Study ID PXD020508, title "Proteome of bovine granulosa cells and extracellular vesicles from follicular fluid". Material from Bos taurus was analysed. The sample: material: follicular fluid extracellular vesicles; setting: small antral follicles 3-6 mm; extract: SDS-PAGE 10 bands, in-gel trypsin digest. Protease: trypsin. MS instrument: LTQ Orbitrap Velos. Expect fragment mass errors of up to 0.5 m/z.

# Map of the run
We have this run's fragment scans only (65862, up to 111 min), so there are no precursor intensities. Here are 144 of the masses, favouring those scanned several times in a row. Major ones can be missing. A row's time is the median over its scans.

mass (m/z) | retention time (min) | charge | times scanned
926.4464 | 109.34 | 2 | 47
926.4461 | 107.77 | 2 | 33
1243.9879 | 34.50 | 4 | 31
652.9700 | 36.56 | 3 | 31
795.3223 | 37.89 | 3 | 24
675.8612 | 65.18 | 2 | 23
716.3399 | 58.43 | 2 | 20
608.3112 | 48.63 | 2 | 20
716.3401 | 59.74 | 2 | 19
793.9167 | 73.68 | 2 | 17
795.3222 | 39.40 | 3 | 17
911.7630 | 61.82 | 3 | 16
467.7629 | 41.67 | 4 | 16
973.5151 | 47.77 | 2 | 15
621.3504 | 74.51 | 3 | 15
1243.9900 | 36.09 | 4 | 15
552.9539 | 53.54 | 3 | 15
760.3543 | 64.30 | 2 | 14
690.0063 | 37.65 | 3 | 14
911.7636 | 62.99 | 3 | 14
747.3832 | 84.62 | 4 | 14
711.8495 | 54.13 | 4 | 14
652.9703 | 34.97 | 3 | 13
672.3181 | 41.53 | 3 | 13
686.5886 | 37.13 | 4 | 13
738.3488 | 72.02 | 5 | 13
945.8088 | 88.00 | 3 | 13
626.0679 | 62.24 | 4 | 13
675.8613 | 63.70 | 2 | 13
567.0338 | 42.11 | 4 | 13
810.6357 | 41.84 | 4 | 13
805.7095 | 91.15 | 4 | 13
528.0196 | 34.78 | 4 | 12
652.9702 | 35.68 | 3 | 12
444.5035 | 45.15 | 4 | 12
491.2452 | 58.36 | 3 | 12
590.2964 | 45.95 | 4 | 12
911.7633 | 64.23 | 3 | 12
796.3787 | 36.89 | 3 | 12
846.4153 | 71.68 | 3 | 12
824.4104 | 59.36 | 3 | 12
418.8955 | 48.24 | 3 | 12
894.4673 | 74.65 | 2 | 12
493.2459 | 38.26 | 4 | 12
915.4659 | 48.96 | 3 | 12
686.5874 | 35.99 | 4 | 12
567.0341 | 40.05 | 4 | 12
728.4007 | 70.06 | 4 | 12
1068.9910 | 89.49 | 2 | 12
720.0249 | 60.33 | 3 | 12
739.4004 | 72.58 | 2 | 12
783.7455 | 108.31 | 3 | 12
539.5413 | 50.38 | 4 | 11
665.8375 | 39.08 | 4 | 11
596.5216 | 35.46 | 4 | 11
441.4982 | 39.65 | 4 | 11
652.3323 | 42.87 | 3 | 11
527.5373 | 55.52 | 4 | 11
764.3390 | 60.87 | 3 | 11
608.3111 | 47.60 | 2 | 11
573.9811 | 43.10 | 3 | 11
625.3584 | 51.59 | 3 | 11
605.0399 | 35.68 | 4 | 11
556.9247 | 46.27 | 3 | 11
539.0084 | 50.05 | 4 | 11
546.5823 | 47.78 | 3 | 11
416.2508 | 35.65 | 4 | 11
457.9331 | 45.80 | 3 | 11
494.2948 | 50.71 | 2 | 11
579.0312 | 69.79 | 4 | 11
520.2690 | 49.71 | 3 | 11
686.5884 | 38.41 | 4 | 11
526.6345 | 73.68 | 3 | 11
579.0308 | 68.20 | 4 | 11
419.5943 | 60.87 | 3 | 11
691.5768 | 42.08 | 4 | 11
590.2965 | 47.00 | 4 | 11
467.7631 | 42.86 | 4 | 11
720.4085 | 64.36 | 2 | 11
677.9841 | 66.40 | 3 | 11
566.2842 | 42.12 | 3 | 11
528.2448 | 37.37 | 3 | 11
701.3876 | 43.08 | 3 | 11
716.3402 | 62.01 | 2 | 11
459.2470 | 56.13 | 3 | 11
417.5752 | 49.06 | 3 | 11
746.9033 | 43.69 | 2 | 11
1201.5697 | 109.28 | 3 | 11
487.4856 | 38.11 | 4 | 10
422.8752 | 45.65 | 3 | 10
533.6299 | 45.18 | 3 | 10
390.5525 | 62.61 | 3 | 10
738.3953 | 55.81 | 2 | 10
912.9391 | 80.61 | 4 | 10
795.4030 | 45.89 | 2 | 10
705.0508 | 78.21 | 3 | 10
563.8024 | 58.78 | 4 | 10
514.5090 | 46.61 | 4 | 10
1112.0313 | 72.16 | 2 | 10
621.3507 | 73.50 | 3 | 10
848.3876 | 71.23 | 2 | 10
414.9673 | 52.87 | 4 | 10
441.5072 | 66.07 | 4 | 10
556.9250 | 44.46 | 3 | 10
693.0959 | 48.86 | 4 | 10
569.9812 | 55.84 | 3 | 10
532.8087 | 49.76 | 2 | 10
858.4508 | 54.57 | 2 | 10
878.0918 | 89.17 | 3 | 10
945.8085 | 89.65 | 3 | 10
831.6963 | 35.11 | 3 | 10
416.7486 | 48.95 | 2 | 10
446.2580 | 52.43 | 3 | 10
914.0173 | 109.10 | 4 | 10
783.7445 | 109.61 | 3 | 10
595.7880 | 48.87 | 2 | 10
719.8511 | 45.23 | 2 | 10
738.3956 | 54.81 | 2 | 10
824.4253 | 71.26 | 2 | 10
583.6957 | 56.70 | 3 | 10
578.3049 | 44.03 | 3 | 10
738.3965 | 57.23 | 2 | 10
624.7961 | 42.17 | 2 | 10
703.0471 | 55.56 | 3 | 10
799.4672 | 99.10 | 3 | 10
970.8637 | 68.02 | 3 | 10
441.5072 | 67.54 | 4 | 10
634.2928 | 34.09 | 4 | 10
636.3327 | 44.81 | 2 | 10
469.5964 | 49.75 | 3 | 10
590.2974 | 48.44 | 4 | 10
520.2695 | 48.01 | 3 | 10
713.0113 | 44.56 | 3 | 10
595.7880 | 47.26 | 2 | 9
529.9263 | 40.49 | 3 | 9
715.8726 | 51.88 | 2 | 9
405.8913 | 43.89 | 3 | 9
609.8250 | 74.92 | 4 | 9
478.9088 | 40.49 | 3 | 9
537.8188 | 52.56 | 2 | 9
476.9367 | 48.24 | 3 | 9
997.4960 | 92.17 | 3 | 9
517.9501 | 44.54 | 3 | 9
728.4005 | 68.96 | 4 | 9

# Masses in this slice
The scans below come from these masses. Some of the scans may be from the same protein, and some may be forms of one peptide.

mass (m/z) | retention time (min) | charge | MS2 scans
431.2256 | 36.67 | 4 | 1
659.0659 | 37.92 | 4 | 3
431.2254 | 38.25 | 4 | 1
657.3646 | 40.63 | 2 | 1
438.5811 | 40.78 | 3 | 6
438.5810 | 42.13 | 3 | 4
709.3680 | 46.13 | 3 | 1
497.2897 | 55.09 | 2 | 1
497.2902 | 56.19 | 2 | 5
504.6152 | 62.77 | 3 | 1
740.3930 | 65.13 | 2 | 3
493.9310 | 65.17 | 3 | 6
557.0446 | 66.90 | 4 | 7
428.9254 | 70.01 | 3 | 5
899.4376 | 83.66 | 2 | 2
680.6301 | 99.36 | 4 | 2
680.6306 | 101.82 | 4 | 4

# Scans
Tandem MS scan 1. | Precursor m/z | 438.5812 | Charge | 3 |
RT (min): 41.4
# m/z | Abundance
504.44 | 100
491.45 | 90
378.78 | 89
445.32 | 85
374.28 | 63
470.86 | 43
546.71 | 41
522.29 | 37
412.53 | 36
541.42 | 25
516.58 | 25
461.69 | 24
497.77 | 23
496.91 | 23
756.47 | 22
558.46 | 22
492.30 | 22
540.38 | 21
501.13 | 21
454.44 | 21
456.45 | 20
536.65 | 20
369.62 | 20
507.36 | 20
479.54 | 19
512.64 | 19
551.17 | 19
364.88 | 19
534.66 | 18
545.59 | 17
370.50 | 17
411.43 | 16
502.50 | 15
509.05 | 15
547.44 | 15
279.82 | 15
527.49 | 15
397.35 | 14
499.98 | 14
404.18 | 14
Identified fragments: 374.28 y3 +QAR, 445.32 y4 +A, 558.46 y5 +I, 279.82 y5^2+, 456.45 b4, 756.47 b7 +QGD, 378.78 b7^2+, 470.86 b9^2+ +IA, 540.38 y5-H2O, 541.42 y5-NH3
Ranked matches: {"VRLSQGDIAQAR": "99%"}

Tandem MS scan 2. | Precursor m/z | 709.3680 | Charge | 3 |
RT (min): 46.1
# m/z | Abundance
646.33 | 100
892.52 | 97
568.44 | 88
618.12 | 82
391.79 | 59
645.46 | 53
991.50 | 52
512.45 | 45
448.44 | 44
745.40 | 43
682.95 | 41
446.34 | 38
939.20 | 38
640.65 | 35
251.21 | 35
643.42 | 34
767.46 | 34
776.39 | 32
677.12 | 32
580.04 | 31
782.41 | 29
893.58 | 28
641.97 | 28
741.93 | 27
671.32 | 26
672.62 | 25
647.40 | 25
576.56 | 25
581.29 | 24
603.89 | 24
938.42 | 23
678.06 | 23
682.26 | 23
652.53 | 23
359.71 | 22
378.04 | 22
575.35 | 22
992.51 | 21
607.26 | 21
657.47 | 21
Identified fragments: 446.34 y4, 575.35 y5 +E, 646.33 y6 +A, 745.40 y7 +V, 892.52 y8 +F, 991.50 y9 +V, 251.21 b2 +LH, 568.44 b10^2+, 618.12 b11^2+ +V, 776.39 b14^2+ +FVA, 767.46 b14-H2O^2+, 647.40 y6 M+1, 893.58 y8 M+1, 992.51 y9 M+1
Ranked matches: {"LHNQKTGQEVVFVAEPDSK": "90%"}

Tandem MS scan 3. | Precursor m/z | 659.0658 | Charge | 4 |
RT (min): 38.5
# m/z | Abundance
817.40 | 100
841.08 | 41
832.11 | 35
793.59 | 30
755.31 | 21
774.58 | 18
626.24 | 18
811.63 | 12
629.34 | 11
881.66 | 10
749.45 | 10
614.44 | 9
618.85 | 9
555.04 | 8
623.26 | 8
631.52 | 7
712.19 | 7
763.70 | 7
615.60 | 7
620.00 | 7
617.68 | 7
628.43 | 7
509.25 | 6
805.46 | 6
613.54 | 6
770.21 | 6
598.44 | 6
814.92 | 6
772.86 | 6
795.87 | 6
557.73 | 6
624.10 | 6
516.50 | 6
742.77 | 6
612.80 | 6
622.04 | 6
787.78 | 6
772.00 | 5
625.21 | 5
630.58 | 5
Identified fragments: 774.58 y14^2+, 832.11 y15^2+ +D, 555.04 y15^3+, 755.31 y20^3+, 793.59 y21^3+ +D, 817.40 y22^3+ +A, 841.08 y23^3+ +A, 629.34 b6, 795.87 b14^2+, 626.24 y17^3+ or y6-NH3, 881.66 y16^2+ or b16^2+
Ranked matches: {"LAADEEENVDSNM[+15.9949]RGNQTSIAKPK": "90%"}

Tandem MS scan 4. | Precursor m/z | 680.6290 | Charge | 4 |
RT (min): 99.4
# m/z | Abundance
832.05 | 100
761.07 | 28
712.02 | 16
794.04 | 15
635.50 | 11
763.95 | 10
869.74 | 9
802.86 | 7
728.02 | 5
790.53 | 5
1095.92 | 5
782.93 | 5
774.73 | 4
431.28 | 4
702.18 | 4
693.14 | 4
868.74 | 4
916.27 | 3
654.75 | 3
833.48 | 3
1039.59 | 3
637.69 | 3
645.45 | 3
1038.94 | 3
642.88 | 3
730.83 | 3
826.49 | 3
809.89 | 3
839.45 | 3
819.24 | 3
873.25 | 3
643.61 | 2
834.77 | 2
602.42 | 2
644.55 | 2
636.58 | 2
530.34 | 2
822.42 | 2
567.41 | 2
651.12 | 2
Identified fragments: 431.28 y4, 530.34 y5 +V, 712.02 y19^3+, 761.07 y20^3+ +F, 794.04 y21^3+ +V, 832.05 y22^3+ +N, 869.74 y23^3+ +L
Ranked matches: {"ILNVFGVIKGFEEPDRYVIVGAQR": "99%"}

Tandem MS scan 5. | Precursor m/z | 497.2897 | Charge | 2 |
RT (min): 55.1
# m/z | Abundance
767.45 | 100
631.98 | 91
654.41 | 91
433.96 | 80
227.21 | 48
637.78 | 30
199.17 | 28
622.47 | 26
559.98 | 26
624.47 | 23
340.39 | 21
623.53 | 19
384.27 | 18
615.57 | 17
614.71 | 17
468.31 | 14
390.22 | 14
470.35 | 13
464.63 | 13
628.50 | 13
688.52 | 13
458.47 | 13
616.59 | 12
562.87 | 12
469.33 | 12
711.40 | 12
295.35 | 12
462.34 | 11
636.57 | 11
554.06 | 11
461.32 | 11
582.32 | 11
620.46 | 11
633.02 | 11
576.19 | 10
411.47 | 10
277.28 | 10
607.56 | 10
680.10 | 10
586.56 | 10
Identified fragments: 390.22 y4, 277.28 y5^2+ +Y, 654.41 y6 +T, 767.45 y7 +L, 384.27 y7^2+, 227.21 b2 +LL, 340.39 b3 +L, 199.17 a2
Ranked matches: {"LLLTYGASR": "98%"}

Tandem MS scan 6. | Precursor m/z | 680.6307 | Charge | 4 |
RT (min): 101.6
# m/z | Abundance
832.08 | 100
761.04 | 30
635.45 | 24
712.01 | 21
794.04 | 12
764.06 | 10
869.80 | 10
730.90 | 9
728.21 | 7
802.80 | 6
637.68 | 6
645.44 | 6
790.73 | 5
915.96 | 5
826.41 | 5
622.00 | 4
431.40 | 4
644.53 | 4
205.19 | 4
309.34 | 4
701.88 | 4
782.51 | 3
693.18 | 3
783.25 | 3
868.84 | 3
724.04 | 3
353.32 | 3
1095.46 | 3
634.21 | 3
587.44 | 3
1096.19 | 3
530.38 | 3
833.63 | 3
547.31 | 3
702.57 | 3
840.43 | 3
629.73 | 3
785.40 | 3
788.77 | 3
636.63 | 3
Same precursor as scan 4, but 2 min later. Shared peaks include that scan's y4, y5, y19^3+, y20^3+, y21^3+, y22^3+ and y23^3+.
Identified fragments: 431.40 y4, 530.38 y5 +V, 701.88 y12^2+, 712.01 y19^3+, 761.04 y20^3+ +F, 794.04 y21^3+ +V, 832.08 y22^3+ +N, 869.80 y23^3+ +L, 587.44 b5, 644.53 b6 +G, 724.04 b13^2+, 730.90 b19^3+
Ranked matches: {"ILNVFGVIKGFEEPDRYVIVGAQR": "99%"}

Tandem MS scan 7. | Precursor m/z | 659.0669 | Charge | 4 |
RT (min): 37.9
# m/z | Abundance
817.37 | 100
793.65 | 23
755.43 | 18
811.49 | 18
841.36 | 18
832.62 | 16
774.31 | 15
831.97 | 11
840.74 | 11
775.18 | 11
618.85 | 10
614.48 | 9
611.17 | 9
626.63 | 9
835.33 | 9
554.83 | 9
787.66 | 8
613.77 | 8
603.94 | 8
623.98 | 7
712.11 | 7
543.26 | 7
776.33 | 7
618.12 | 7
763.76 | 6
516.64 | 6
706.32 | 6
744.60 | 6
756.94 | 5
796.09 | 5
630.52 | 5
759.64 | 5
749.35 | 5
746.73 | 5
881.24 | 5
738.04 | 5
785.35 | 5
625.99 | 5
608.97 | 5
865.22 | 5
Same precursor as scan 3. Shared peaks include that scan's y14^2+, y15^2+, y21^3+ and y22^3+.
Identified fragments: 744.60 y7, 774.31 y14^2+, 831.97 y15^2+ +D, 793.65 y21^3+, 817.37 y22^3+ +A, 611.17 b6-H2O
Ranked matches: {"LAADEEENVDSNM[+15.9949]RGNQTSIAKPK": "90%"}

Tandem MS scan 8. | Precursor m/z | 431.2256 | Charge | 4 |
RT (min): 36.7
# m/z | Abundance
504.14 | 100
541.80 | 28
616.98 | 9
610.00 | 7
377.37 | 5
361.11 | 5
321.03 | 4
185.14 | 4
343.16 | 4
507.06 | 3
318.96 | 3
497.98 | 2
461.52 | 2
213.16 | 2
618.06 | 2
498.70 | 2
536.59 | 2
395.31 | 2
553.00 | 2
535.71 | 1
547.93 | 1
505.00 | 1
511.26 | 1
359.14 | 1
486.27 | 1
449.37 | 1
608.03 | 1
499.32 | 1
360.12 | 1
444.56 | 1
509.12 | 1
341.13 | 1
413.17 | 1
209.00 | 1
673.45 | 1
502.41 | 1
Identified fragments: 377.37 y3 +SDR, 610.00 y11^2+, 541.80 y14^3+ +IYK, 213.16 b2 +VI, 616.98 b11^2+, 185.14 a2, 504.14 y13^3+ or b4
Ranked matches: {"VIYKDSERPSGISDR": "99%"}

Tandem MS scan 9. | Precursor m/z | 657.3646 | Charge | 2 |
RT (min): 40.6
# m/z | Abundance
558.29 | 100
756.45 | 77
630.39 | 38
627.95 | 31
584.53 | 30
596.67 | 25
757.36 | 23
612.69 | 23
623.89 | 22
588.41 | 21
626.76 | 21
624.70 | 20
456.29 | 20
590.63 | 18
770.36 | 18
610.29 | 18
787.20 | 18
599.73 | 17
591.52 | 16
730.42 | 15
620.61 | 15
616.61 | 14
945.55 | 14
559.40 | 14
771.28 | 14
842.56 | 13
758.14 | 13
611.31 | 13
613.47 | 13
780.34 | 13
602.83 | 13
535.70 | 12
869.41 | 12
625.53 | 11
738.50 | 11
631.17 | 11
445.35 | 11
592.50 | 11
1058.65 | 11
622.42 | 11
Same neutral mass as scan 1, in a different charge state. Shared peaks include scan 1's b4, b7, y4 and y5.
Identified fragments: 445.35 y4, 558.29 y5 +I, 730.42 y7 +GD, 945.55 y9 +SQ, 1058.65 y10 +L, 456.29 b4, 584.53 b5 +Q, 756.45 b7 +GD, 738.50 b7-H2O, 559.40 y5 M+1, 757.36 b7 M+1
Ranked matches: {"VRLSQGDIAQAR": "99%"}

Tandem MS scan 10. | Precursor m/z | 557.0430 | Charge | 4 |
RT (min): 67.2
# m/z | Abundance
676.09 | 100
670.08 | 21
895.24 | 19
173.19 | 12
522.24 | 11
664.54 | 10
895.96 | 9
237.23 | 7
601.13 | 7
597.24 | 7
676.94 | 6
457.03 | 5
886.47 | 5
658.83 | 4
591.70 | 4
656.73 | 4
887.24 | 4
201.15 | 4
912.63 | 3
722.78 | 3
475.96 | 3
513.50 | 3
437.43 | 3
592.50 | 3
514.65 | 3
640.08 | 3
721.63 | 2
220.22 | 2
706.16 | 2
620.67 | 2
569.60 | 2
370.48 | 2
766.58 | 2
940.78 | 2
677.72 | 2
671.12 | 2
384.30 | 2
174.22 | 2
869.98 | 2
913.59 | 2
Identified fragments: 173.19 y3^2+ +VAR, 237.23 y4^2+ +K, 656.73 y11^2+, 664.54 y18^3+, 522.24 b10^2+, 895.24 y16-H2O^2+
Ranked matches: {"YALAGRPLAELC[+57.0215]DHNAKVAR": "85%"}

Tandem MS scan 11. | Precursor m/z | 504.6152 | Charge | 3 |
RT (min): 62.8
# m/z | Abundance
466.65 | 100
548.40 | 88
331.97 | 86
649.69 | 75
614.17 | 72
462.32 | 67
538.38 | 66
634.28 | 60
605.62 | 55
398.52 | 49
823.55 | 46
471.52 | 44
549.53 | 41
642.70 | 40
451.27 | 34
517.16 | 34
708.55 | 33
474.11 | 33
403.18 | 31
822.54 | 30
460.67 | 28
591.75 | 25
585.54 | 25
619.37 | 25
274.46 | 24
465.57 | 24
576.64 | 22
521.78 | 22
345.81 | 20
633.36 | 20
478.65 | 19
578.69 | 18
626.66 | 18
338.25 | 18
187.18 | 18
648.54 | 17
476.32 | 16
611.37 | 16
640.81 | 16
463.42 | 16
Identified fragments: 338.25 y2 +YR, 451.27 y3 +L, 538.38 y4 +S, 708.55 y6 +GL, 822.54 y7 +N, 517.16 y9^2+ +PL, 585.54 y10^2+ +H, 649.69 y11^2+ +K, 466.65 y12^3+ +V, 403.18 b7^2+, 633.36 y5-H2O, 576.64 y10-H2O^2+, 462.32 b4-H2O, 187.18 a2, 345.81 b6^2+ or y6-H2O^2+, 463.42 b4-H2O M+1
Ranked matches: {"DVKHPLNGLSLYR": "99%"}

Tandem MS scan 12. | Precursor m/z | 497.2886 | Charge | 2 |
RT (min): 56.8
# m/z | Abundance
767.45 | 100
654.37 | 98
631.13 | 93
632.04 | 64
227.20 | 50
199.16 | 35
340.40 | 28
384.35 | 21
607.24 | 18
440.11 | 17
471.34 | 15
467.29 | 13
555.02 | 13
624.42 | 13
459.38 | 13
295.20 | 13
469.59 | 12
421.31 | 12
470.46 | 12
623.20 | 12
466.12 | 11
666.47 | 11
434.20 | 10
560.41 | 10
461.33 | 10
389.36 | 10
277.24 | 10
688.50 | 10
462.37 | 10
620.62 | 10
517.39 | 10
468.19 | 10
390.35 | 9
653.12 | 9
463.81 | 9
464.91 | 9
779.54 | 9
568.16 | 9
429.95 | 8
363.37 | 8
The same precursor as scan 5, but 2 min later. The peaks in common include scan 5's b2, b3, y5^2+, y6, y7 and y7^2+.
Identified fragments: 277.24 y5^2+, 654.37 y6 +T, 767.45 y7 +L, 384.35 y7^2+, 227.20 b2 +LL, 340.40 b3 +L, 199.16 a2
Ranked matches: {"LLLTYGASR": "90%", "ILVYAATSR": "5%"}
The fragments do not clearly separate these candidates.

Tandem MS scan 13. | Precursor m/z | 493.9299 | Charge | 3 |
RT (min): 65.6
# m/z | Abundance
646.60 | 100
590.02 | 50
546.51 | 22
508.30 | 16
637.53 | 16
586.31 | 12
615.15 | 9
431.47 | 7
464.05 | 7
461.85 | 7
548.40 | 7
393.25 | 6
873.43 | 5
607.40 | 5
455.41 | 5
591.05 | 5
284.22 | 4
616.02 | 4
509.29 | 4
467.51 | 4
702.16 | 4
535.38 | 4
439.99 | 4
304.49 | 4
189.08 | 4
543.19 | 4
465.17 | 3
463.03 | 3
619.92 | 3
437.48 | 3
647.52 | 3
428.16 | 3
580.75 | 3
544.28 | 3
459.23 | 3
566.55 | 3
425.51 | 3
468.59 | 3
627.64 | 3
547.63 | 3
Identified fragments: 393.25 y3 +FAR, 508.30 y4 +D, 607.40 y5 +V, 546.51 y10^2+, 590.02 y11^2+ +S, 646.60 y12^2+ +L, 189.08 b2 +ST, 873.43 b9, 637.53 y12-H2O^2+, 284.22 b3-H2O, 509.29 y4 M+1
Ranked matches: {"STLSGKLDAVDFAR": "90%"}

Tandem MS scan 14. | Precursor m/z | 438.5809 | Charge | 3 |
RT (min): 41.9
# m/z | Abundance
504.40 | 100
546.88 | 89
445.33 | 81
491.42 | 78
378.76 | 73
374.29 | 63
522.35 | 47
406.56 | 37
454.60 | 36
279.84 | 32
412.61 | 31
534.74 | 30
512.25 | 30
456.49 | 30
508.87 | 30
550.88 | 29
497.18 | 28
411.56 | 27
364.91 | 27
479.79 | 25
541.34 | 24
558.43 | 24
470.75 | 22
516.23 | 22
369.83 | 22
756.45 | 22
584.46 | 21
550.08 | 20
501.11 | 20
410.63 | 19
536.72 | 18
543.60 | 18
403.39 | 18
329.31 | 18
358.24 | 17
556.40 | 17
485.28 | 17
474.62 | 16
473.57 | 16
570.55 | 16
Same precursor as scan 1. Recurring here: scan 1's b4, b7, b7^2+, b9^2+, y3, y4, y5 and y5^2+.
Identified fragments: 374.29 y3 +QAR, 445.33 y4 +A, 558.43 y5 +I, 279.84 y5^2+, 473.57 y9^2+, 456.49 b4, 584.46 b5 +Q, 756.45 b7 +GD, 378.76 b7^2+, 470.75 b9^2+ +IA, 534.74 b10^2+ +Q, 570.55 b11^2+ +A, 541.34 y5-NH3
Ranked matches: {"VRLSQGDIAQAR": "99%"}

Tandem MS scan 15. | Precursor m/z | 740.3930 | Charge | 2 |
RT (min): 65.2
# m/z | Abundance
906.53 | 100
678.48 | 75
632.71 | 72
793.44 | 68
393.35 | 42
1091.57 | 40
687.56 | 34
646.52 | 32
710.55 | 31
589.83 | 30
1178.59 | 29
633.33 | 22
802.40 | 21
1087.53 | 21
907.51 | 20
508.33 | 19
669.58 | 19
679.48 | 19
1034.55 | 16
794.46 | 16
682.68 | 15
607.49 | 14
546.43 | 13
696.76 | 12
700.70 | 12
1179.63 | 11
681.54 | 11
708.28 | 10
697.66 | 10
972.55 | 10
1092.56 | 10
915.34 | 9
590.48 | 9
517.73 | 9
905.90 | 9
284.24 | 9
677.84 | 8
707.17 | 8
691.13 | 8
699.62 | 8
The same neutral mass as scan 13, in a different charge state and at about the same time. Recurring here: that scan's y3, y4, y5, y11^2+ and y12^2+.
Identified fragments: 393.35 y3 +FAR, 508.33 y4 +D, 607.49 y5 +V, 678.48 y6 +A, 793.44 y7 +D, 906.53 y8 +L, 1034.55 y9 +K, 1091.57 y10 +G, 1178.59 y11 +S, 589.83 y11^2+, 646.52 y12^2+ +L, 687.56 b7, 802.40 b8 +D, 972.55 b10 +AV, 1087.53 b11 +D, 284.24 b3-H2O, 669.58 b7-H2O, 546.43 a6 or y10^2+, 679.48 y6 M+1, 794.46 y7 M+1, 907.51 y8 M+1, 1092.56 y10 M+1, 1179.63 y11 M+1
Ranked matches: {"STLSGKLDAVDFAR": "99%"}

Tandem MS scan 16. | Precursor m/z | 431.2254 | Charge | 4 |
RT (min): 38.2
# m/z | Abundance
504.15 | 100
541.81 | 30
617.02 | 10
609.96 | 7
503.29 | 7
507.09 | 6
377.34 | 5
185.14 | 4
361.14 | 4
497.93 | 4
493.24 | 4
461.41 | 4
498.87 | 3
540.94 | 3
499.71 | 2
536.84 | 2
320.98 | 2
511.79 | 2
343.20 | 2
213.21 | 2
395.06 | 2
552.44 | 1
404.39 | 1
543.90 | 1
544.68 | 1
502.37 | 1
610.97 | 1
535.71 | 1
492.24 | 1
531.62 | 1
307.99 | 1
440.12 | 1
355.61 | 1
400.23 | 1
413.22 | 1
Same precursor as scan 8, but 2 min later. Shared peaks include that scan's b11^2+, y3, y11^2+ and y14^3+.
Identified fragments: 377.34 y3 +SDR, 609.96 y11^2+, 541.81 y14^3+ +IYK, 617.02 b11^2+, 185.14 a2, 504.15 y13^3+ or b4
Ranked matches: {"VIYKDSERPSGISDR": "99%"}

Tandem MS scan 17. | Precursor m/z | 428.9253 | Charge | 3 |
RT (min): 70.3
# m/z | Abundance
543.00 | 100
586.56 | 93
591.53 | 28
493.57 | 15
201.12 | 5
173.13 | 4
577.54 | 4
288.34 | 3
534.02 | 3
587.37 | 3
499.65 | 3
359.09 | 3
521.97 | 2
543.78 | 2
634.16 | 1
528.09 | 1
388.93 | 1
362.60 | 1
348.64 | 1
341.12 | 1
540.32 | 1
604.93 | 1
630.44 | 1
Identified fragments: 288.34 y2 +IR, 493.57 y8^2+, 543.00 y9^2+ +V, 586.56 y10^2+ +S, 201.12 b2 +LS, 499.65 b9^2+, 534.02 y9-H2O^2+, 577.54 y10-H2O^2+, 173.13 a2
Ranked matches: {"LSVNNVLKEIR": "99%"}

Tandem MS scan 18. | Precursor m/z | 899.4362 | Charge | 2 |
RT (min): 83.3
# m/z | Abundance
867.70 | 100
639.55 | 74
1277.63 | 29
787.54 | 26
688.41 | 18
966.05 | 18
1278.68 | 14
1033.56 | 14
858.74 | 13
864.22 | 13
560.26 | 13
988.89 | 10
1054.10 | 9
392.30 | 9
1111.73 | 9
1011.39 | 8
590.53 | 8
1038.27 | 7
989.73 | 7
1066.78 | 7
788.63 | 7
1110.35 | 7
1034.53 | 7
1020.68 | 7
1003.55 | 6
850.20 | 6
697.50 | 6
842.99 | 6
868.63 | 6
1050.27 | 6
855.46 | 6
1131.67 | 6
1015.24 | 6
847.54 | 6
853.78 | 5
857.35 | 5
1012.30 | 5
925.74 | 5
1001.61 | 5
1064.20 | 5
Identified fragments: 560.26 y5, 688.41 y6 +K, 787.54 y7 +V, 1033.56 y9 +FV, 1277.63 y11 +PF, 639.55 y11^2+, 1011.39 b8, 1110.35 b9 +V, 788.63 y7 M+1, 1012.30 b8 M+1, 1034.53 y9 M+1, 1278.68 y11 M+1
Ranked matches: {"[+42.0106]-SM[+15.9949]EDPFFVVKGEVQK": "90%"}

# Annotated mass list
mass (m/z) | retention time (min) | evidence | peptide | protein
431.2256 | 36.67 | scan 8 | VIYKDSERPSGISDR | Ig-like domain-containing protein (A0AAA9SGJ8)
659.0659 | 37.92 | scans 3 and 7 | LAADEEENVDSNM[+15.9949]RGNQTSIAKPK | TFRC
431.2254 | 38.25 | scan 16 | VIYKDSERPSGISDR | Ig-like domain-containing protein (A0AAA9SGJ8)
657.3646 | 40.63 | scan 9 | VRLSQGDIAQAR | TLL2
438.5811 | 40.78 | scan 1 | VRLSQGDIAQAR | TLL2
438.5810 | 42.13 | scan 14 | VRLSQGDIAQAR | TLL2
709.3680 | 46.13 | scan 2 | LHNQKTGQEVVFVAEPDSK | RPN2
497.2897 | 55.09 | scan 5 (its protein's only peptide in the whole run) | LLLTYGASR | BARD1 (rests on one peptide)
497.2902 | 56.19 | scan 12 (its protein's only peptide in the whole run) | LLLTYGASR | BARD1 (rests on one peptide)
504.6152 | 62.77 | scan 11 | DVKHPLNGLSLYR | TFRC
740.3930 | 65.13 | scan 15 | STLSGKLDAVDFAR | TFRC
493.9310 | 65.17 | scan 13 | STLSGKLDAVDFAR | TFRC
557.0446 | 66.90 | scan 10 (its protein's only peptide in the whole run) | YALAGRPLAELC[+57.0215]DHNAKVAR | WDR24 (rests on one peptide)
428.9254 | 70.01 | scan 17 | LSVNNVLKEIR | TFRC
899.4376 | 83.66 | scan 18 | [+42.0106]-SM[+15.9949]EDPFFVVKGEVQK | STX6
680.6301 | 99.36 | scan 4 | ILNVFGVIKGFEEPDRYVIVGAQR | TFRC
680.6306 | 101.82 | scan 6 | ILNVFGVIKGFEEPDRYVIVGAQR | TFRC

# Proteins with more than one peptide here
- Scans 3, 4, 6, 7, 11, 13, 15 and 17: 5 peptides of Transferrin receptor protein 1 (TFRC, A0AAA9U1C1). These scans cover residues 77-100, 173-186, 421-455 and 558-570 of its 806 residues.